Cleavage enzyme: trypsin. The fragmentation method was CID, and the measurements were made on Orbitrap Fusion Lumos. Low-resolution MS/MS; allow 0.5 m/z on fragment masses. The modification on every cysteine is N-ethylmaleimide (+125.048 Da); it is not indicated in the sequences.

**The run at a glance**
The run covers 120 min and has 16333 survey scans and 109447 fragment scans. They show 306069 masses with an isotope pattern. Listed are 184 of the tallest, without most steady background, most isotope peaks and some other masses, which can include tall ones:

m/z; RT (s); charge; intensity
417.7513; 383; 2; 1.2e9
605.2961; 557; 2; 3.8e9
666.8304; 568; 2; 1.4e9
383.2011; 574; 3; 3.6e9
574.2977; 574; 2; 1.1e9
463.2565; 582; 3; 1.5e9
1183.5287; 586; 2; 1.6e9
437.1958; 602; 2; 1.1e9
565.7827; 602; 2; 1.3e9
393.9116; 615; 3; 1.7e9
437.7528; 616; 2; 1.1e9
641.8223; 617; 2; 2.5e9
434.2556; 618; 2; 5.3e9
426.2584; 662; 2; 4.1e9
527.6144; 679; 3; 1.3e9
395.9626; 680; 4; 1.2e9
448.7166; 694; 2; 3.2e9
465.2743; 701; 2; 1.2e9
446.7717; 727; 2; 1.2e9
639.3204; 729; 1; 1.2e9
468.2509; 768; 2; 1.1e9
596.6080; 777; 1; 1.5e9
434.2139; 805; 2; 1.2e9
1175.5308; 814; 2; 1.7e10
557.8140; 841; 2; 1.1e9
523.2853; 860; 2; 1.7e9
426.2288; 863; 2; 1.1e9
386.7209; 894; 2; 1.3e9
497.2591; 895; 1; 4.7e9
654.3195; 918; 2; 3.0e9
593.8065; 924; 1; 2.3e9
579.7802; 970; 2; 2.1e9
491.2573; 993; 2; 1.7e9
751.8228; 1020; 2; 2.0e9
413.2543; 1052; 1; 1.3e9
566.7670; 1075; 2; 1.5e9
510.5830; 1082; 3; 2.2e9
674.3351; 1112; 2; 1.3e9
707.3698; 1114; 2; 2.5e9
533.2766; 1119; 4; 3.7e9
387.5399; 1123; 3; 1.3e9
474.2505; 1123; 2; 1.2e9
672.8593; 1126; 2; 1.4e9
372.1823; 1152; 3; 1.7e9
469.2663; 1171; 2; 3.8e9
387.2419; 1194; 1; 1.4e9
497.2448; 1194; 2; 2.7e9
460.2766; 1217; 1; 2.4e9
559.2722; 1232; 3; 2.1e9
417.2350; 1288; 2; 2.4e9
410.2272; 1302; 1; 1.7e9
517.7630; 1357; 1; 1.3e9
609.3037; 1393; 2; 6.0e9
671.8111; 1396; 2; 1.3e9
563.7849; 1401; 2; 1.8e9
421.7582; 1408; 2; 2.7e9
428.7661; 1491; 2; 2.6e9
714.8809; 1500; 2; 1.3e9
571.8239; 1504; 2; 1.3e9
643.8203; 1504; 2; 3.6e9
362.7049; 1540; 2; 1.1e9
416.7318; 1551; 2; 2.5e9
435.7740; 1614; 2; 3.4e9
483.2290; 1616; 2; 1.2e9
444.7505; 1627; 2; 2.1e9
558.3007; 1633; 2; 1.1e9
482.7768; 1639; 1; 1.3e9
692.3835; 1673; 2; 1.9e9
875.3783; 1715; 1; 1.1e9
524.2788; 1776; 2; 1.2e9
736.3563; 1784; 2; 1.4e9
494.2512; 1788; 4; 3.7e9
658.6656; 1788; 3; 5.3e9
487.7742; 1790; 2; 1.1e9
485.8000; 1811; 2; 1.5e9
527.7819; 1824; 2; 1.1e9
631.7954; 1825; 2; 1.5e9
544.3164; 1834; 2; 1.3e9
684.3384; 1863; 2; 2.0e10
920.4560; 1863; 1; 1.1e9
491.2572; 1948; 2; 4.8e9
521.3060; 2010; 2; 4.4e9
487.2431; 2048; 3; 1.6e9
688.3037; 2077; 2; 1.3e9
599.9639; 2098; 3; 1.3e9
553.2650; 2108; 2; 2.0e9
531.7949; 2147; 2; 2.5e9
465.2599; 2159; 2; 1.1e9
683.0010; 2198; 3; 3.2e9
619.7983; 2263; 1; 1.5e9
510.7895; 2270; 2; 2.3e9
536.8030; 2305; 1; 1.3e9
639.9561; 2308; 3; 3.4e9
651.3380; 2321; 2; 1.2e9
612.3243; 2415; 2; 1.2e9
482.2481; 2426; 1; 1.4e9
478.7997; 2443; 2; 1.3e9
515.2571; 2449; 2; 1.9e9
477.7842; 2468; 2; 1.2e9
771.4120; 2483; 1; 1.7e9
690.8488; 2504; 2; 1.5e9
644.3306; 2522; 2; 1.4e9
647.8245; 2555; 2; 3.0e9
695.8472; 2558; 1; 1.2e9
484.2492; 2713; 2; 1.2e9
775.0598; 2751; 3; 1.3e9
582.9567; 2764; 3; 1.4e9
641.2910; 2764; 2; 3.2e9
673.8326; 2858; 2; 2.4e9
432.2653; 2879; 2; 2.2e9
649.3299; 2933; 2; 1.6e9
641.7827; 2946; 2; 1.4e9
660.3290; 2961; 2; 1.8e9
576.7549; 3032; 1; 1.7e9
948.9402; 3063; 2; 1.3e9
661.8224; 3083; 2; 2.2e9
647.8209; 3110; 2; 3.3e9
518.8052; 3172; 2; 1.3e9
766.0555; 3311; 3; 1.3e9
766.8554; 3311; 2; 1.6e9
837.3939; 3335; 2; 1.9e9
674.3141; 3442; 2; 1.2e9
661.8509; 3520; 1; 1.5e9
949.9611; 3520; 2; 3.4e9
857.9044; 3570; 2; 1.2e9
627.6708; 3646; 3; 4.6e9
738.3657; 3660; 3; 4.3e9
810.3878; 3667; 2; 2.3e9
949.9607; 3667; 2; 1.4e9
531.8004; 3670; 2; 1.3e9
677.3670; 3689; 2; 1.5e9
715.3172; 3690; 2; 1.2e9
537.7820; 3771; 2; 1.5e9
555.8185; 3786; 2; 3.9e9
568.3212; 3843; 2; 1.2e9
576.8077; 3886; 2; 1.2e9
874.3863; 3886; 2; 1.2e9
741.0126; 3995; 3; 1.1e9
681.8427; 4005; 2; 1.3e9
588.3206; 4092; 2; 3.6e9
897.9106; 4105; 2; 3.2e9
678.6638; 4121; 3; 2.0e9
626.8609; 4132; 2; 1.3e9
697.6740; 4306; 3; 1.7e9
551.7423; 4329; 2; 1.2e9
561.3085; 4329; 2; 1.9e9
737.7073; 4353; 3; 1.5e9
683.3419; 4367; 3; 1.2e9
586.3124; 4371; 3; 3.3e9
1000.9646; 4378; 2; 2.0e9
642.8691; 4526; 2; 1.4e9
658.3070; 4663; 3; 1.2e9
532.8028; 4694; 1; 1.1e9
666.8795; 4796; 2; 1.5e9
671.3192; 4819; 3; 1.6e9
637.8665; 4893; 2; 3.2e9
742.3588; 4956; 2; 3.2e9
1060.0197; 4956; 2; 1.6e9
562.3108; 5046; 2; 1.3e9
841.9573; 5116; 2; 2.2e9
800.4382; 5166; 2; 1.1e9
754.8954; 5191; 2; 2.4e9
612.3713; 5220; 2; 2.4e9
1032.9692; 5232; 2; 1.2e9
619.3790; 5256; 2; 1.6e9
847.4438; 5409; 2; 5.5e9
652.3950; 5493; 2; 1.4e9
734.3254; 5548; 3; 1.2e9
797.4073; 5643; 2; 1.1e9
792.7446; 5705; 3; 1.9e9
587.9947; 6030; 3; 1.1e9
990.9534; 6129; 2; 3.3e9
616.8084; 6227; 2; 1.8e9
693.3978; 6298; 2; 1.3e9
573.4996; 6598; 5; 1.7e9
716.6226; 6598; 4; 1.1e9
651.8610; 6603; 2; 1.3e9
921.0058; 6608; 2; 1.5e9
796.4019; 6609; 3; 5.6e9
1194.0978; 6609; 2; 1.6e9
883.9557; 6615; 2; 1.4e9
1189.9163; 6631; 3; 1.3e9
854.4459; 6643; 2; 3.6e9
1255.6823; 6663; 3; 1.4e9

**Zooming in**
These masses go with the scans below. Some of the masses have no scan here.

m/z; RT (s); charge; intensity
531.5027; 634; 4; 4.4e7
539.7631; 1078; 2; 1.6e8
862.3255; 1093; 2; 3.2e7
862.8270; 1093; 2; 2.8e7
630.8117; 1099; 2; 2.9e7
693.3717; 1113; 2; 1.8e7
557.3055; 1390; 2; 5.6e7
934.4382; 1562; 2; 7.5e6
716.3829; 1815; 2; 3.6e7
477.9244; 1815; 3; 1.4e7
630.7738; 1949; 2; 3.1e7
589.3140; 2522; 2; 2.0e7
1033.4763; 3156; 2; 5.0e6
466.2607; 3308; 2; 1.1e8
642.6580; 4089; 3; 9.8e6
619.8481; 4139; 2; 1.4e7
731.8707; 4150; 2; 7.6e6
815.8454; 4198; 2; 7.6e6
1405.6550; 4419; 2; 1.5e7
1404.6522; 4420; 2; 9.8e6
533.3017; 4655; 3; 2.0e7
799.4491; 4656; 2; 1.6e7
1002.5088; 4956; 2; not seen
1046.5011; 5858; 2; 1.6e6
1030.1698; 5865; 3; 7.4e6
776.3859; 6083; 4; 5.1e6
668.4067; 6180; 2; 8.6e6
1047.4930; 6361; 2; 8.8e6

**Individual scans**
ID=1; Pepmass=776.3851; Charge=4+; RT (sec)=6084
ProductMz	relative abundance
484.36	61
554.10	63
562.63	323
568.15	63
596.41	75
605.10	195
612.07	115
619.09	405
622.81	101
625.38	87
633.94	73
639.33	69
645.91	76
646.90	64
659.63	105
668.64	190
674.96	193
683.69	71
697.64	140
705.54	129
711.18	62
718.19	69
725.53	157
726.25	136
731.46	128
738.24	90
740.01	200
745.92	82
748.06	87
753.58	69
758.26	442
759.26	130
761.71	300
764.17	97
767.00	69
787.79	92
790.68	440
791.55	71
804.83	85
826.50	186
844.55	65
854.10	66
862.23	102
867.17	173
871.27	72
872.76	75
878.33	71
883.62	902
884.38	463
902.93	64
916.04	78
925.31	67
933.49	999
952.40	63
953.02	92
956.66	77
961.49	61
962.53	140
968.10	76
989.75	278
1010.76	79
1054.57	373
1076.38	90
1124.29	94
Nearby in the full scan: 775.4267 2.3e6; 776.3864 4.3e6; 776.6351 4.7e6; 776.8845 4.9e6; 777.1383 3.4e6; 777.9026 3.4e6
Shortlist:
#1 ITTDHSLVQELVDAGQITEEEAEVHPNK (confidence 90%)
Peak assignments: y15^2 (826.50), y16^2 (883.62), y17^2 (933.49), y17^3 (622.81), y19^2 (1054.57), b5 (568.15), b10^2 (562.63), b15^2 (790.68), b18^2 (961.49)

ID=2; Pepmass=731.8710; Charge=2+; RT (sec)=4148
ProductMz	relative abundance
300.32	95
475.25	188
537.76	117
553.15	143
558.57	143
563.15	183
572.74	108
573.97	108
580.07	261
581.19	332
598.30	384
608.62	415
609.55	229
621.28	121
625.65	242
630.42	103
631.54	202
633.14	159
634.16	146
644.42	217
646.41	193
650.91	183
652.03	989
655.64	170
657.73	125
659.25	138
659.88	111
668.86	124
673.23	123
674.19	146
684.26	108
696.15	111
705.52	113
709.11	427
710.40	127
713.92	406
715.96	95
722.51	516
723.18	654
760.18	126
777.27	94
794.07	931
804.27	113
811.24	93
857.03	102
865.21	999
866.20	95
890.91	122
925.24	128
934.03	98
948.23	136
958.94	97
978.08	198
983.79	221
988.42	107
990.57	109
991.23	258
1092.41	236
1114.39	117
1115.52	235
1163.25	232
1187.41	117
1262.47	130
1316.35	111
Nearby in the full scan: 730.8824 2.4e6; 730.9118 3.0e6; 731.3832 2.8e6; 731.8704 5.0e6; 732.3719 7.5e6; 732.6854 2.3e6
Shortlist:
#1 SLVANLAAANCYK (confidence 99%)
Peak assignments: y4 (652.03), y6 (794.07), y7 (865.21), y9 (1092.41), y10 (1163.25), y11 (1262.47), b6 (598.30), b9 (811.24), b10 (925.24), b12 (1316.35), b6-18 (580.07), b6-17 (581.19), parent-18^2 (722.51), y7 isotope (866.20)

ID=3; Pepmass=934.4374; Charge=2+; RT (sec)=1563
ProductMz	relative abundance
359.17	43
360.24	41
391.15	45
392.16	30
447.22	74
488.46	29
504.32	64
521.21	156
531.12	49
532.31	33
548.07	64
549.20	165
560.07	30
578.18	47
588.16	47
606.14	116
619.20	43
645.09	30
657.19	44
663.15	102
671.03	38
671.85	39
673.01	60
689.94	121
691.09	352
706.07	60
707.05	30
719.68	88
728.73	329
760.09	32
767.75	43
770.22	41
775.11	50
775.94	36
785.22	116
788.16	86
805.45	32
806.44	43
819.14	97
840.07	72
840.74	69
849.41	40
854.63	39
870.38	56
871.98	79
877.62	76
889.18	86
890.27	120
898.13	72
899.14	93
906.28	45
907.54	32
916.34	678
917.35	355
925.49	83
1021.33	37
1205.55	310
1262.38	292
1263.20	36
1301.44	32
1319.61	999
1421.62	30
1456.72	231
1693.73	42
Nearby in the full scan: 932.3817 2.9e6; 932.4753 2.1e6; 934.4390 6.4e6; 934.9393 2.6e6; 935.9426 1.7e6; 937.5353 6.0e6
Shortlist:
#1 LGQLHGGPSSCSATGTNR (confidence 99%)
Peak assignments: y4 (447.22), y5 (548.07), y6 (619.20), y9 (1021.33), y11 (1205.55), y12 (1262.38), y13 (1319.61), y14 (1456.72), y14^2 (728.73), y15^2 (785.22), y16^2 (849.41), b5 (549.20), b6 (606.14), b7 (663.15), b14 (1421.62), b17 (1693.73), y13-18 (1301.44), y14-18^2 (719.68), b6-18 (588.16), a5 (521.21), a6 (578.18), b10-18 or y8-18 (916.34), parent-18^2 (925.49), y12 isotope (1263.20)

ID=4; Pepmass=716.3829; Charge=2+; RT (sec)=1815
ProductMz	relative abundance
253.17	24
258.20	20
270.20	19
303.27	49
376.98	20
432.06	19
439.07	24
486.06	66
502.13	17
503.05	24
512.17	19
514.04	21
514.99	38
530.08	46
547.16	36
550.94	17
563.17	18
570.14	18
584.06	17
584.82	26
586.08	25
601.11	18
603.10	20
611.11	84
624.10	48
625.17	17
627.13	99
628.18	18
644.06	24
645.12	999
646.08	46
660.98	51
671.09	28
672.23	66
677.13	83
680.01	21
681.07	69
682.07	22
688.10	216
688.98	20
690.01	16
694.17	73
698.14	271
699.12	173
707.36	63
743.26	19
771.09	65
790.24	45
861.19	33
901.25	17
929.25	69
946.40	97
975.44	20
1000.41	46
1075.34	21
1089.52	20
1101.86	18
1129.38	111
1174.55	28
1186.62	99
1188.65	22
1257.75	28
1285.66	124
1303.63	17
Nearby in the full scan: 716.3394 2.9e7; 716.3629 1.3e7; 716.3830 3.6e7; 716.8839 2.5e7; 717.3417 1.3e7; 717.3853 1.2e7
Shortlist:
#1 TRVEWVSAAEGVK (confidence 99%)
Peak assignments: y3 (303.27), y5 (503.05), y9 (946.40), y10 (1075.34), y11 (1174.55), b5 (672.23), b9 (1000.41), b10 (1129.38), b11 (1186.62), b12 (1285.66), parent-18^2 (707.36)

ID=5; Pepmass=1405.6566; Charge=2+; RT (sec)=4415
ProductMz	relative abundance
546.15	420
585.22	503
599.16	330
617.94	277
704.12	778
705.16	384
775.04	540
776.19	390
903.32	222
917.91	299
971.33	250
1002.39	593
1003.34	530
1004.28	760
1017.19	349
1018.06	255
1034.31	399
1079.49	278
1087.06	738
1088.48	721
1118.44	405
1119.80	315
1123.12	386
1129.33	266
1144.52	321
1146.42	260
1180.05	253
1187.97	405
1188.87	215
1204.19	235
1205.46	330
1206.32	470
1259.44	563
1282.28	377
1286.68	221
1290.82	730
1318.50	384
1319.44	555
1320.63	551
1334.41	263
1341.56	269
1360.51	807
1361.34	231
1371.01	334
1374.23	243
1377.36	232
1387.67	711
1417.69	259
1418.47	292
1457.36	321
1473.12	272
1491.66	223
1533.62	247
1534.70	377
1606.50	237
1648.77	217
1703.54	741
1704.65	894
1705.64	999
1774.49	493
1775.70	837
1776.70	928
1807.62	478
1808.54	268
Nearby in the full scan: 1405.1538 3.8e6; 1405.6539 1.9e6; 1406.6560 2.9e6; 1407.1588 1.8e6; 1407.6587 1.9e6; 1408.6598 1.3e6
Shortlist:
#1 TQGFMAGGGGGIAGNDVNSDNLASAAVNSR picked at isotope +2 (confidence 30%)
#2 TQGFMAGGGGGIAGNDVNSDN[+0.9840]LASAAVNSR picked at isotope +1 (confidence 25%)
#3 TQGFMAGGGGGIAGNDVNSDNLASAAVN[+0.9840]SR picked at isotope +1 (confidence 20%)
#4 TQGFMAGGGGGIAGN[+0.9840]DVNSDNLASAAVNSR picked at isotope +1 (confidence 10%)
#5 something unlisted (confidence 15%)
The extra dalton could be deamidation or an isotope peak.
Peak assignments for the leading candidate: y5 (546.15), y7 (704.12), y8 (775.04), y10 (1002.39), y12 (1204.19), y13 (1318.50), y14 (1417.69), y17 (1703.54), y18 (1774.49), y24^2 (1087.06), y26^2 (1187.97), b12 (1034.31), b6-18 (617.94), b11-18 (903.32), b12-17 (1017.19), b16-17 (1374.23), y7 isotope (705.16), b12-17 isotope (1018.06), y17 isotope (1704.65)

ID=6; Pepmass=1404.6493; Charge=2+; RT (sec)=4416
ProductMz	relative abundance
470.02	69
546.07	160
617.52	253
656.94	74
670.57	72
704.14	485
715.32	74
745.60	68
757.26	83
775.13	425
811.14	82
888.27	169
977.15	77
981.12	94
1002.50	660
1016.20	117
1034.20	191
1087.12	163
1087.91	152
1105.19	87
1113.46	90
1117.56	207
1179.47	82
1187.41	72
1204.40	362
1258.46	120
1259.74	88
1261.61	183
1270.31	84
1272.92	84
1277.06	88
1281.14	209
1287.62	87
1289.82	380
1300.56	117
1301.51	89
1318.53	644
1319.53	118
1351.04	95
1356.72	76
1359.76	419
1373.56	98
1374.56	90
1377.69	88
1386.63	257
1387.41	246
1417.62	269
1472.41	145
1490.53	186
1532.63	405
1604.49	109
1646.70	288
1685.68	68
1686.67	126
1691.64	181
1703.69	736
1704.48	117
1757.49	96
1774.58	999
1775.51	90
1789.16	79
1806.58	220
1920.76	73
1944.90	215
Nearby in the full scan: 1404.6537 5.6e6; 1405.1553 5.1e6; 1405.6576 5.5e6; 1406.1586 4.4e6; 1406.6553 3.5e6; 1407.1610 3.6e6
Shortlist:
#1 TQGFMAGGGGGIAGNDVNSDNLASAAVNSR (confidence 99%)
Peak assignments: y5 (546.07), y7 (704.14), y8 (775.13), y9 (888.27), y10 (1002.50), y11 (1117.56), y12 (1204.40), y13 (1318.53), y14 (1417.62), y15 (1532.63), y16 (1646.70), y17 (1703.69), y18 (1774.58), y20 (1944.90), y24^2 (1087.12), y27^2 (1261.61), y28^2 (1289.82), b12 (1034.20), b13 (1105.19), b17 (1490.53), b18 (1604.49), b19 (1691.64), b20 (1806.58), b21 (1920.76), y8-18 (757.26), y12-17 (1187.41), y13-18 (1300.56), y17-18 (1685.68), y17-17 (1686.67), y28-18^2 (1281.14), b12-18 (1016.20), b15-18 (1258.46), b16-18 (1373.56), b17-18 (1472.41), y13-18 isotope (1301.51), y13 isotope (1319.53), y18 isotope (1775.51)

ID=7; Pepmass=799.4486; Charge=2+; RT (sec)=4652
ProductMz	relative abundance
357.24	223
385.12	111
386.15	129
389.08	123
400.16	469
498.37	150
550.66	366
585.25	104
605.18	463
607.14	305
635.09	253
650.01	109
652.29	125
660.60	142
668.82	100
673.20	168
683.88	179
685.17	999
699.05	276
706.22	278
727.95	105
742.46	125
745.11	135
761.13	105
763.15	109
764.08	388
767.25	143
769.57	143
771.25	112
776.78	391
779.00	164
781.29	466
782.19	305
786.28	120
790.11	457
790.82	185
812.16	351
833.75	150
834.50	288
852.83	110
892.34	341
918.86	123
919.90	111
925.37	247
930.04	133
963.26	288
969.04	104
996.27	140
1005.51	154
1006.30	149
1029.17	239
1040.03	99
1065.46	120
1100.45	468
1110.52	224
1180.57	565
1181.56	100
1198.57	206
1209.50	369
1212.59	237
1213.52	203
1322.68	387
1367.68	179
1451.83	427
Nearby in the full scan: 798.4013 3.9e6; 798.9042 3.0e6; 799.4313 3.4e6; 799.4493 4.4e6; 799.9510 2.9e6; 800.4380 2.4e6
Shortlist:
#1 RNDAELILANVIEK (confidence 99%)
Peak assignments: y3 (389.08), y6 (673.20), y7 (786.28), y11 (1212.59), y11^2 (607.14), b3 (386.15), b6 (699.05), b7 (812.16), b8 (925.37), b9 (996.27), b10 (1110.52), b11 (1209.50), b11^2 (605.18), b12 (1322.68), b13 (1451.83), y5-17 (585.25), parent-18^2 (790.11), y11 isotope (1213.52)

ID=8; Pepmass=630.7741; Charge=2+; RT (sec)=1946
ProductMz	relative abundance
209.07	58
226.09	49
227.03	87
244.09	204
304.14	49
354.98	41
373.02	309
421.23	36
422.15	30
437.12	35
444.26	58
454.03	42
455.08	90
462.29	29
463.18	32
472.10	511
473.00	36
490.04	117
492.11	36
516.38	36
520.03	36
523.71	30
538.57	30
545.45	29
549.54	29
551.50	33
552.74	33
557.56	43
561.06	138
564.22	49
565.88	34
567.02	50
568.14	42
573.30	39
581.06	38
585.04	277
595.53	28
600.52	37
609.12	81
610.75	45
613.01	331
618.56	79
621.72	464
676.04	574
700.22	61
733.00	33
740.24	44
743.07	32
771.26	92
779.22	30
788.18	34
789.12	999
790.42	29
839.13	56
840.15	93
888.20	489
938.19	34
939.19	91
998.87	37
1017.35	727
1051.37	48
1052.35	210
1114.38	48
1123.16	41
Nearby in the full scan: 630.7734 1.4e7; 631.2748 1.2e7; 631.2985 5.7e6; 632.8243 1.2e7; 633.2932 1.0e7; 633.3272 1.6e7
Shortlist:
#1 DQEVIDACDK (confidence 99%)
Peak assignments: y3 (490.04), y4 (561.06), y5 (676.04), y6 (789.12), y7 (888.20), y8 (1017.35), b3 (373.02), b4 (472.10), b5 (585.04), b6 (700.22), b7 (771.26), b9 (1114.38), b2-18 (226.09), b2-17 (227.03), b3-18 (354.98), b4-18 (454.03), b4-17 (455.08), b2 or y2-18 (244.09), parent-18^2 (621.72)

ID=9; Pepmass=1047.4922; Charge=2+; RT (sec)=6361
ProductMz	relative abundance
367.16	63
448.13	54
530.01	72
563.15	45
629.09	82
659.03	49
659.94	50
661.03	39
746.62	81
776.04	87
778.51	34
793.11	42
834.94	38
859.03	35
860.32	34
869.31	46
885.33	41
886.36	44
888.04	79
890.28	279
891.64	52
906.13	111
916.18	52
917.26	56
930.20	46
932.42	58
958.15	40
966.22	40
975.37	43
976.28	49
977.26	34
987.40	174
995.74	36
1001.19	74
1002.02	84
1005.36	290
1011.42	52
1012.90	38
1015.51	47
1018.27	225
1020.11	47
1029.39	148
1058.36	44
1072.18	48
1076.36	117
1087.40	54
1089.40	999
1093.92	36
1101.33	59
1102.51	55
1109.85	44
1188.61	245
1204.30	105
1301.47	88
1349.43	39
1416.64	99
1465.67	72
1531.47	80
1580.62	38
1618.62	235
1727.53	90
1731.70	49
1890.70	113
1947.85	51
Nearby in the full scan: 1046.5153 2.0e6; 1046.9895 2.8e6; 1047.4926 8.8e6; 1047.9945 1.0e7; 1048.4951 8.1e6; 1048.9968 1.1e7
Shortlist:
#1 AAGYLSDDLVAQNFDFYGK (confidence 99%)
Peak assignments: y3 (367.16), y5 (629.09), y6 (776.04), y7 (890.28), y8 (1018.27), y9 (1089.40), y10 (1188.61), y11 (1301.47), y12 (1416.64), y13 (1531.47), y14 (1618.62), y15 (1731.70), y17^2 (976.28), b6 (563.15), b8 (793.11), b9 (906.13), b10 (1005.36), b11 (1076.36), b12 (1204.30), b14 (1465.67), b15 (1580.62), b16 (1727.53), b17 (1890.70), b18 (1947.85), y8-17 (1001.19), y9-17 (1072.18), b10-18 (987.40), b11-18 (1058.36), a5 (448.13)

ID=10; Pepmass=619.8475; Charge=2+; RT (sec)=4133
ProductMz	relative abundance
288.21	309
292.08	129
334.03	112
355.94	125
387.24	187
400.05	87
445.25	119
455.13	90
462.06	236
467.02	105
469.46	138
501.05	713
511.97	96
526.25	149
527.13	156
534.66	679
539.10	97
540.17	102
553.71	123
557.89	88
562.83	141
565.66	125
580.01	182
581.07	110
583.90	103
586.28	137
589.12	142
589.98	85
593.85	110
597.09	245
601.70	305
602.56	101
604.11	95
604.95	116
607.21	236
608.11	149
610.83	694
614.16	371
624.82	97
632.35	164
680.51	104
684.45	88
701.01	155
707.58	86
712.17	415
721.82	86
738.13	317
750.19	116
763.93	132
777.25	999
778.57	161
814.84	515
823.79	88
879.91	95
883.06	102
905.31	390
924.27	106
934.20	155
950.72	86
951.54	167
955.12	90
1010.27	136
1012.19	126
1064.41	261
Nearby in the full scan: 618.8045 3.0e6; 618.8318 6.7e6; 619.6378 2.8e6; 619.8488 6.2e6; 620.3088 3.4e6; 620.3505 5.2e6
Shortlist:
#1 LGYQYINVLR (confidence 99%)
Peak assignments: y2 (288.21), y3 (387.24), y4 (501.05), y5 (614.16), y6 (777.25), y7 (905.31), y8^2 (534.66), b3 (334.03), b4 (462.06), b6 (738.13), b9 (1064.41), b5-18 (607.21), b8-17 (934.20), parent-18^2 (610.83)

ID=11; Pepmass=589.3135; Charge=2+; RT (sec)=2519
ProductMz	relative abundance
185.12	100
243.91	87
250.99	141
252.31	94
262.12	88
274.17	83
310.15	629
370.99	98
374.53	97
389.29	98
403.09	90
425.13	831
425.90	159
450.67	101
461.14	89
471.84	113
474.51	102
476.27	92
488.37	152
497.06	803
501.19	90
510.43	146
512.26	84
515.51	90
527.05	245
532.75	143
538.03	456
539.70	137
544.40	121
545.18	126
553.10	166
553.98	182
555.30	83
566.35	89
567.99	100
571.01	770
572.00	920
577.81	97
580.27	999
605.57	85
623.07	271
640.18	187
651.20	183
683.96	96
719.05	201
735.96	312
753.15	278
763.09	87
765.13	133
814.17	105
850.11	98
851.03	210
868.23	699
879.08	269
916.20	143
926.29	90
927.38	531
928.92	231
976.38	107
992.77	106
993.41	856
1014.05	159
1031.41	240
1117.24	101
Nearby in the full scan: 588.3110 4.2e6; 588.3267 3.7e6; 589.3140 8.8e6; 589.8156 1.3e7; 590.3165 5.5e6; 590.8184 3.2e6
Shortlist:
#1 ALNNNLLDYK (confidence 99%)
Peak assignments: y2 (310.15), y3 (425.13), y4 (538.03), y5 (651.20), y6 (765.13), y8 (993.41), y8^2 (497.06), b2 (185.12), b5 (527.05), b6 (640.18), b7 (753.15), b8 (868.23), b9 (1031.41), b6-17 (623.07), parent-18^2 (580.27)

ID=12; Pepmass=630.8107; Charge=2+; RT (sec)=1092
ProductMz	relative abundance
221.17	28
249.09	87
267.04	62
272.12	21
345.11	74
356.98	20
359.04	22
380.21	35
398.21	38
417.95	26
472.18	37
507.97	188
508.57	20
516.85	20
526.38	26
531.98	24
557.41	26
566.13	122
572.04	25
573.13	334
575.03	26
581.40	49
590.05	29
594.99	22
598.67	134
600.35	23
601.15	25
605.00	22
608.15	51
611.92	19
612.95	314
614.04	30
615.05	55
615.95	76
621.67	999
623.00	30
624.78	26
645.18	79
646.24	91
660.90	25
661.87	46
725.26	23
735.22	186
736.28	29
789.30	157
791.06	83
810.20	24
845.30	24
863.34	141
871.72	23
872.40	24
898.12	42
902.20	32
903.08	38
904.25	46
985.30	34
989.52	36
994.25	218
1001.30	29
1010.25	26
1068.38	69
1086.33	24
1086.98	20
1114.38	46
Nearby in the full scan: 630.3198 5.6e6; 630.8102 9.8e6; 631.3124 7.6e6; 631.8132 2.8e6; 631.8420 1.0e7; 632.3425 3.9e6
Shortlist:
#1 EHMQNIYGIR (confidence 99%)
Peak assignments: y3 (345.11), y7 (863.34), y8 (994.25), y9^2 (566.13), b2 (267.04), b3 (398.21), b9 (1086.33), y9-17 (1114.38), b2-18 (249.09), b9-18 (1068.38), y4 or b4-18 (507.97), y6 or b6-18 (735.22), parent-18^2 (621.67)

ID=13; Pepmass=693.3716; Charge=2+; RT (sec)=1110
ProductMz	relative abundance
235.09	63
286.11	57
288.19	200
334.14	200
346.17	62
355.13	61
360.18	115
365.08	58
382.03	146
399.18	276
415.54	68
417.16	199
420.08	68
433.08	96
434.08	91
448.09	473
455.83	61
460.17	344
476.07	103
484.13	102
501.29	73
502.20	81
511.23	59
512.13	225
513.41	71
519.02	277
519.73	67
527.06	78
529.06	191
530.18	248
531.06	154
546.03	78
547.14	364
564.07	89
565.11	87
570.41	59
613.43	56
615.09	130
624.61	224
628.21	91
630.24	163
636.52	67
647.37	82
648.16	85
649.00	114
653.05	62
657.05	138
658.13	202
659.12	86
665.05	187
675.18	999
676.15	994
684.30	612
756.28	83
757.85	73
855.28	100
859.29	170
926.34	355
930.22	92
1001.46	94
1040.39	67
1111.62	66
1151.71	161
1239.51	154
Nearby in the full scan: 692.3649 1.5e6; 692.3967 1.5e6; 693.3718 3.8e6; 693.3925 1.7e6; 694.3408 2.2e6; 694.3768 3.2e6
Shortlist:
#1 AEALAATQVANAQK (confidence 99%)
Peak assignments: y3 (346.17), y4 (460.17), y6 (630.24), y8 (859.29), y10 (1001.46), y10^2 (501.29), b6 (527.06), b7 (628.21), b8 (756.28), b9 (855.28), b10 (926.34), b11 (1040.39), b12 (1111.62), b13 (1239.51), parent-18^2 (684.30)

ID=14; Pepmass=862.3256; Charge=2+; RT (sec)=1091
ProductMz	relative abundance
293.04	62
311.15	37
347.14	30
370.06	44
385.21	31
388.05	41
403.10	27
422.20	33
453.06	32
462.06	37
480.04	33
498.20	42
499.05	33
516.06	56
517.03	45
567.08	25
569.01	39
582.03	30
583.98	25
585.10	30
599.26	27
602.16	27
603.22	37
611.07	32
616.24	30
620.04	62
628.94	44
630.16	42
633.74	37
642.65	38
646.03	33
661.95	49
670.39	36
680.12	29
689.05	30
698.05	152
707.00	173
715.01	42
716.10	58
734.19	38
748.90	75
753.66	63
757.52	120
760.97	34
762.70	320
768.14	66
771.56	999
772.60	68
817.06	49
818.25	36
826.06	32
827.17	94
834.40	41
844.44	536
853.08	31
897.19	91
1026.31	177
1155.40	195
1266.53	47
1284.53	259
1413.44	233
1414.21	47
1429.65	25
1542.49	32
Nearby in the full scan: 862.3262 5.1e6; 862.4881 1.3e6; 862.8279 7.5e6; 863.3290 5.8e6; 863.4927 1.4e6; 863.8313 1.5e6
Shortlist:
#1 SDIHEGEEEEEEEY (confidence 99%)
Peak assignments: y2 (311.15), y4 (569.01), y5 (698.05), y6 (827.17), b4 (453.06), b5 (582.03), b7 (768.14), b8 (897.19), b9 (1026.31), b10 (1155.40), b11 (1284.53), b12 (1413.44), b12^2 (707.00), b13 (1542.49), b13^2 (771.56), y2-18 (293.04), y3-18 (422.20), y5-18 (680.12), b13-18^2 (762.70), a6 (611.07)

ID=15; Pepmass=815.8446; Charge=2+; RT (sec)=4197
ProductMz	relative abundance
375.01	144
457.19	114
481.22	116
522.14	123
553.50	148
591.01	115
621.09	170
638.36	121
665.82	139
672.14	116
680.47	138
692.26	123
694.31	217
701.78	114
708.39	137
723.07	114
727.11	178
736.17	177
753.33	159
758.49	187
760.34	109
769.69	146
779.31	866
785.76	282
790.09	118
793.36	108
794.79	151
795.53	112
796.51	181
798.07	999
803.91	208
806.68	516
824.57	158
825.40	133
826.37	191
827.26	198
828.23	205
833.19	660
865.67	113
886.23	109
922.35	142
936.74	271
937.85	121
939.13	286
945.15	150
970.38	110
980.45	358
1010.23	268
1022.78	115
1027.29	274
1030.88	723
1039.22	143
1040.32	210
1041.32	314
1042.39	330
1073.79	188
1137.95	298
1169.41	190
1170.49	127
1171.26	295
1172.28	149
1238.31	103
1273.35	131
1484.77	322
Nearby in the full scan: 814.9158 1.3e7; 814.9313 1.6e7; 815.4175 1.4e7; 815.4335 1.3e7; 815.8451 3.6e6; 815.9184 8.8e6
Shortlist:
#1 [-17.0265]-QSEEFGHPDVFCK (confidence 98%)
Peak assignments: y2 (375.01), y3 (522.14), y4 (621.09), y5 (736.17), y6 (833.19), y7 (970.38), y8 (1027.29), y12^2 (760.34), b7 (798.07), b9 (1010.23), b11-18 (1238.31), parent-18^2 (806.68)

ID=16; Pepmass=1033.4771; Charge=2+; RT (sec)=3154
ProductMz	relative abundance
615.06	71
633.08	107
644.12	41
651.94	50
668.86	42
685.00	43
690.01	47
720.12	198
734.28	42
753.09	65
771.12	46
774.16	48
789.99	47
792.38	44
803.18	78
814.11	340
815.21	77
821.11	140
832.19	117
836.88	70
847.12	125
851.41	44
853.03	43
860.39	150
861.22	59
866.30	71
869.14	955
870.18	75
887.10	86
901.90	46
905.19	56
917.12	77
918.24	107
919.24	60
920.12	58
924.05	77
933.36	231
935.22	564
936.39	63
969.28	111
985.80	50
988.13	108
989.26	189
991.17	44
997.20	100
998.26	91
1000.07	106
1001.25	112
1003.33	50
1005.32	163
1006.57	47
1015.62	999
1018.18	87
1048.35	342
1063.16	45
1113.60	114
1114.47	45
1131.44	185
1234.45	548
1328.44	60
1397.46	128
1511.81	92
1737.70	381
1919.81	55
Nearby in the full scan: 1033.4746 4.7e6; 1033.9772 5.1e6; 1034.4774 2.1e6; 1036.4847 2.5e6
Shortlist:
#1 EAQPENYWINTSSNDAVK (confidence 99%)
Peak assignments: y6 (633.08), y7 (720.12), y8 (821.11), y9 (935.22), y10 (1048.35), y11 (1234.45), y12 (1397.46), y13 (1511.81), y15 (1737.70), y15^2 (869.14), y16^2 (933.36), y17^2 (969.28), b7 (832.19), b8 (1018.18), b9 (1131.44), y6-18 (615.06), y8-18 (803.18), y9-18 (917.12), y9-17 (918.24), y15-18^2 (860.39), b6-17 (651.94), b7-18 (814.11), b8-18 (1000.07), b8-17 (1001.25), b11-18 (1328.44), y9-17 isotope (919.24), y9 isotope (936.39)

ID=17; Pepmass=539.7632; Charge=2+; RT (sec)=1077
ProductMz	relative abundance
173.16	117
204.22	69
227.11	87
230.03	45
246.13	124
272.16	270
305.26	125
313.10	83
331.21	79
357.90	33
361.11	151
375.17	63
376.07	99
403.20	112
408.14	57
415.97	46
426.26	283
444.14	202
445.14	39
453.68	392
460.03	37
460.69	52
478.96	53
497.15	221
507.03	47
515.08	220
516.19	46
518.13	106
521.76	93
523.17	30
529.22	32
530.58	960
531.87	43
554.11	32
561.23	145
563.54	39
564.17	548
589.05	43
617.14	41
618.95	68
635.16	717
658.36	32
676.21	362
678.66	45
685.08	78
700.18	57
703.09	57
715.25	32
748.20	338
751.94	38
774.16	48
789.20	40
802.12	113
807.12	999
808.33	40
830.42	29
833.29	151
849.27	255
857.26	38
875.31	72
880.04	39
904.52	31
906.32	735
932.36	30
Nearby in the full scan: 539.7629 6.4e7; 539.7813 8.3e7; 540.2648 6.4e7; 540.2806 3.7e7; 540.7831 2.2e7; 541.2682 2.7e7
Shortlist:
#1 TAVMDTVDAR (confidence 99%)
Peak assignments: y2 (246.13), y3 (361.11), y5 (561.23), y6 (676.21), y7 (807.12), y8 (906.32), y8^2 (453.68), b2 (173.16), b3 (272.16), b4 (403.20), b5 (518.13), b8 (833.29), y7-18 (789.20), b7-18 (700.18), a4 (375.17), parent-18^2 (530.58)

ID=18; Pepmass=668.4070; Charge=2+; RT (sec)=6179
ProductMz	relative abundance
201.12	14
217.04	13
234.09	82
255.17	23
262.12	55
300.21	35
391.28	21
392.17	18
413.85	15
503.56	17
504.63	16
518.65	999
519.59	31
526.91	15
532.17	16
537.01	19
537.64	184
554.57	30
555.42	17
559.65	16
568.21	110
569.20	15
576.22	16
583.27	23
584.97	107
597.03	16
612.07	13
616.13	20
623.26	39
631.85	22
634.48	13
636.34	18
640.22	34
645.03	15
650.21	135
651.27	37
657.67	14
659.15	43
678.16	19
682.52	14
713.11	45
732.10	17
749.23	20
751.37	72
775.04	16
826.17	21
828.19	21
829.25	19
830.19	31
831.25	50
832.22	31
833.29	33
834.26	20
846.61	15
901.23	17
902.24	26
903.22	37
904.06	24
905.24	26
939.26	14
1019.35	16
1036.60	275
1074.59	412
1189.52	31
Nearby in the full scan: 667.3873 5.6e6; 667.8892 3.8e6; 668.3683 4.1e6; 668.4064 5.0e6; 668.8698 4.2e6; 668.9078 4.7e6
Shortlist:
#1 SLVPIIQPPIMK (confidence 99%)
Peak assignments: y3 (391.28), y5 (584.97), y6 (713.11), y7 (826.17), y9 (1036.60), y9^2 (518.65), b3 (300.21), b6 (623.26), b7 (751.37), b11 (1189.52), b8-17 (831.25), y5-17 or y10^2 (568.21), b8-17 isotope (832.22)

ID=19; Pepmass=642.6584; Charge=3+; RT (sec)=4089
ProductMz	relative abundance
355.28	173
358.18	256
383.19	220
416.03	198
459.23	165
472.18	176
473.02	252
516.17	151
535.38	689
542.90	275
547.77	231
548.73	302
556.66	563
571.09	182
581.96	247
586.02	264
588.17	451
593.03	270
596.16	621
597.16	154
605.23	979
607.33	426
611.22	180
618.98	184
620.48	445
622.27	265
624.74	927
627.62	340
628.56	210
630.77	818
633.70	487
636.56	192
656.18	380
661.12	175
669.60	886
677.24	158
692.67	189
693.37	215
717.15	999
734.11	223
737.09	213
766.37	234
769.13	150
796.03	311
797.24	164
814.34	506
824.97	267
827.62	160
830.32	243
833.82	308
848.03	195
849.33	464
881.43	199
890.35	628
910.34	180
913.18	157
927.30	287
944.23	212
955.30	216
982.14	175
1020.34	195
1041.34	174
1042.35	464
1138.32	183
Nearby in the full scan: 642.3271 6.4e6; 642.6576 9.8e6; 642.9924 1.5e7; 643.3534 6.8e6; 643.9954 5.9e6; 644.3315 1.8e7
Shortlist:
#1 EFDHIATPANLEEQALK (confidence 99%)
Peak assignments: y4 (459.23), y5 (588.17), y6 (717.15), y7 (830.32), y8 (944.23), y8^2 (473.02), y10^2 (556.66), y11^2 (607.33), b7 (814.34), b9 (982.14), b10^2 (548.73), b11^2 (605.23), b12^2 (669.60), b13^2 (734.11), b15^2 (833.82), b16^2 (890.35), b16-18^2 (881.43), parent-18^3 (636.56)

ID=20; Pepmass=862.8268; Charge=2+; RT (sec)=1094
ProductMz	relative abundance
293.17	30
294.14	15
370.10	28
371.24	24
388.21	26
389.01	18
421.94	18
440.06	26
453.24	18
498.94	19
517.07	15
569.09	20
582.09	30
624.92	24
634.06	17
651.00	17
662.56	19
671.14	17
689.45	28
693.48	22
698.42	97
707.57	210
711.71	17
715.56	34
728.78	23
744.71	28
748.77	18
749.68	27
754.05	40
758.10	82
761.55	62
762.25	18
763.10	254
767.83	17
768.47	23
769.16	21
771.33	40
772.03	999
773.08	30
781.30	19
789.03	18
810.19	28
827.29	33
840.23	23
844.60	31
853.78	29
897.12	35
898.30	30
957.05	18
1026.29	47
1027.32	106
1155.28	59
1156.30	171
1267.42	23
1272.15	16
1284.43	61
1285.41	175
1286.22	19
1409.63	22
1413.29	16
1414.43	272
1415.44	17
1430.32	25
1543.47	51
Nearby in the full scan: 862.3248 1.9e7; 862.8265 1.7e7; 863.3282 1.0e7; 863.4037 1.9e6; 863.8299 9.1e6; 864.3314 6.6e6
Shortlist:
#1 SDIHEGEEEEEEEY picked at isotope +1 (confidence 99%)
Peak assignments: y3 (440.06), y4 (569.09), y6 (827.29), b5 (582.09), b7 (768.47), b8 (897.12), b9 (1026.29), b10 (1155.28), b11 (1284.43), b12^2 (707.57), b13^2 (772.03), y5 or b12-18^2 (698.42)

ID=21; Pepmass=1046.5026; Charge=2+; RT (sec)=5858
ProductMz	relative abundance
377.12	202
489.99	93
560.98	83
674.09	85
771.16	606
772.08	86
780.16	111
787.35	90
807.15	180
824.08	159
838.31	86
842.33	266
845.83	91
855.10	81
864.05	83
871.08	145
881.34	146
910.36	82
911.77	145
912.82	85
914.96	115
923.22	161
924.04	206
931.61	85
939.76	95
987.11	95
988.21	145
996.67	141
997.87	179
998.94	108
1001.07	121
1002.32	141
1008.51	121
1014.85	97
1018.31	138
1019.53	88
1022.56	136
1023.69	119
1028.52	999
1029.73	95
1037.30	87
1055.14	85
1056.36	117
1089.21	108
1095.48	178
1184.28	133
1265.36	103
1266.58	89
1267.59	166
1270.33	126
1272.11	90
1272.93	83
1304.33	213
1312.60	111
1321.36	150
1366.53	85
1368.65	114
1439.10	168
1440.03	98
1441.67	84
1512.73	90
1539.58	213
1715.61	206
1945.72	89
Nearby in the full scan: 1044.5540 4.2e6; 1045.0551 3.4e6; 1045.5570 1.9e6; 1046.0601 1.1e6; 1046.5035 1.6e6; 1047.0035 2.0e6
Shortlist:
#1 DMLGYAEQNNNAPLAIAMR (confidence 99%)
Peak assignments: y3 (377.12), y4 (489.99), y5 (560.98), y6 (674.09), y7 (771.16), y8 (842.33), y11 (1184.28), y12 (1312.60), y13 (1441.67), y14 (1512.73), y15^2 (838.31), y17^2 (923.22), b7 (780.16), b12 (1321.36), b16 (1715.61), b12-17 (1304.33), parent-18^2 (1037.30), y7 isotope (772.08)

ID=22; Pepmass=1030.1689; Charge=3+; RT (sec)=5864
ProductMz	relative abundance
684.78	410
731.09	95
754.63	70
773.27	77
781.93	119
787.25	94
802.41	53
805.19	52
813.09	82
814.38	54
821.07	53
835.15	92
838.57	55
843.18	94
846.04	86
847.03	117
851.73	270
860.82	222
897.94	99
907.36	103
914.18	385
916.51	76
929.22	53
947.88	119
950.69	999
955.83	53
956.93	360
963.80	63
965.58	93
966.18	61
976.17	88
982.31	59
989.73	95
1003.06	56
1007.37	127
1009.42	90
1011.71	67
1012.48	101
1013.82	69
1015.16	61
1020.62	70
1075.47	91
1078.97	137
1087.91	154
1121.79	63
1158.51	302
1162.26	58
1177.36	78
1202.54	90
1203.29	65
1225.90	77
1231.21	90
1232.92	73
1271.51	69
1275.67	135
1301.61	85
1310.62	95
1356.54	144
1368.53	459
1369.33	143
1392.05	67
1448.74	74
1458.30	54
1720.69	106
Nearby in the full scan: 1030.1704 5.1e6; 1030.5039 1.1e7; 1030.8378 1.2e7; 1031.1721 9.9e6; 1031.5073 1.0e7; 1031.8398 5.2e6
Shortlist:
#1 KVEFNVETQSLGETGTPIMITQSEYMR (confidence 99%)
Peak assignments: y6 (813.09), y7 (914.18), y9 (1158.51), y10 (1271.51), y11 (1368.53), y11^2 (684.78), y14^2 (814.38), y16^2 (907.36), y17^2 (963.80), y18^2 (1007.37), b9 (1075.47), b11 (1275.67), b14^2 (781.93), b16 (1720.69), b16^2 (860.82), b18^2 (966.18), b20^2 (1087.91), b22^2 (1202.54), b24^2 (1310.62), b25^2 (1392.05), y8-18 (1009.42), b18-18^2 (956.93), b20-18^2 (1078.97), b24-18^2 (1301.61), b26-18^2 (1448.74), y11 isotope (1369.33)

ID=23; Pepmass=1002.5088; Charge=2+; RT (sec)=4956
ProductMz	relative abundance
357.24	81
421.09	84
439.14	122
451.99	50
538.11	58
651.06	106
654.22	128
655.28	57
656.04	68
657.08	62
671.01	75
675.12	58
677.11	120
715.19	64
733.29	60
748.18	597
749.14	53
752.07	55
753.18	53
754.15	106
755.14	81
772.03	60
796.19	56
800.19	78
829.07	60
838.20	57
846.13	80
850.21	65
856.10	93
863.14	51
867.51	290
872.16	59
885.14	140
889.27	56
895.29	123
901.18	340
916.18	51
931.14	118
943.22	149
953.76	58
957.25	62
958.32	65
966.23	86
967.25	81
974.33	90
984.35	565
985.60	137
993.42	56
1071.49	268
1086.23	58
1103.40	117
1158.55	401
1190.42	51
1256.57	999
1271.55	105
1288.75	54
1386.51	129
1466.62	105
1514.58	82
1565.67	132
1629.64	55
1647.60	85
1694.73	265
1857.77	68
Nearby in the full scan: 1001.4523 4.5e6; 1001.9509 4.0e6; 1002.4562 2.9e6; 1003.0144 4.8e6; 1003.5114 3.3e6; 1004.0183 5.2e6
Shortlist:
#1 [-17.0265]-QGIGLQAYGNRDPLVEYK (confidence 85%)
#2 something unlisted (confidence 15%)
Peak assignments: y3 (439.14), y4 (538.11), y6 (748.18), y7 (863.14), y10 (1190.42), b5 (451.99), b10 (985.60), b12 (1256.57), b14 (1466.62), b15 (1565.67), b16 (1694.73), b17 (1857.77), y3-18 (421.09), y14-18 (1647.60), b8-18 (796.19), b7 or y5 (651.06), y11^2 or b13^2 (677.11), parent-18^2 (993.42), y6 isotope (749.14)

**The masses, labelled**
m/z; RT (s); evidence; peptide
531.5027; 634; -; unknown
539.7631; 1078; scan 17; TAVMDTVDAR
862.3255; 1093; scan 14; SDIHEGEEEEEEEY
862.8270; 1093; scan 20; SDIHEGEEEEEEEY picked at isotope +1
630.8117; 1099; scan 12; EHMQNIYGIR
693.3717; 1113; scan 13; AEALAATQVANAQK
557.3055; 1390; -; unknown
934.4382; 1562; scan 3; LGQLHGGPSSCSATGTNR
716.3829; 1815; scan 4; TRVEWVSAAEGVK
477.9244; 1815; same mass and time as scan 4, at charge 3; TRVEWVSAAEGVK
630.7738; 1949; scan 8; DQEVIDACDK
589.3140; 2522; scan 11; ALNNNLLDYK
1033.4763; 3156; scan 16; EAQPENYWINTSSNDAVK
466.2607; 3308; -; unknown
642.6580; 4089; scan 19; EFDHIATPANLEEQALK
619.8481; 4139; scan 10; LGYQYINVLR
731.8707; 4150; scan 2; SLVANLAAANCYK
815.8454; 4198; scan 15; [-17.0265]-QSEEFGHPDVFCK
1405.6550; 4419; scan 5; TQGFMAGGGGGIAGNDVNSDNLASAAVNSR picked at isotope +2 (uncertain)
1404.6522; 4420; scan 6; TQGFMAGGGGGIAGNDVNSDNLASAAVNSR
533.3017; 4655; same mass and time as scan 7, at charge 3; RNDAELILANVIEK
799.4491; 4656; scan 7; RNDAELILANVIEK
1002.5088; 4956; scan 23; [-17.0265]-QGIGLQAYGNRDPLVEYK
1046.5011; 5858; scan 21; DMLGYAEQNNNAPLAIAMR
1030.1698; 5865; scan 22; KVEFNVETQSLGETGTPIMITQSEYMR
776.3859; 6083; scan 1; ITTDHSLVQELVDAGQITEEEAEVHPNK
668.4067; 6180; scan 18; SLVPIIQPPIMK
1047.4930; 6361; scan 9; AAGYLSDDLVAQNFDFYGK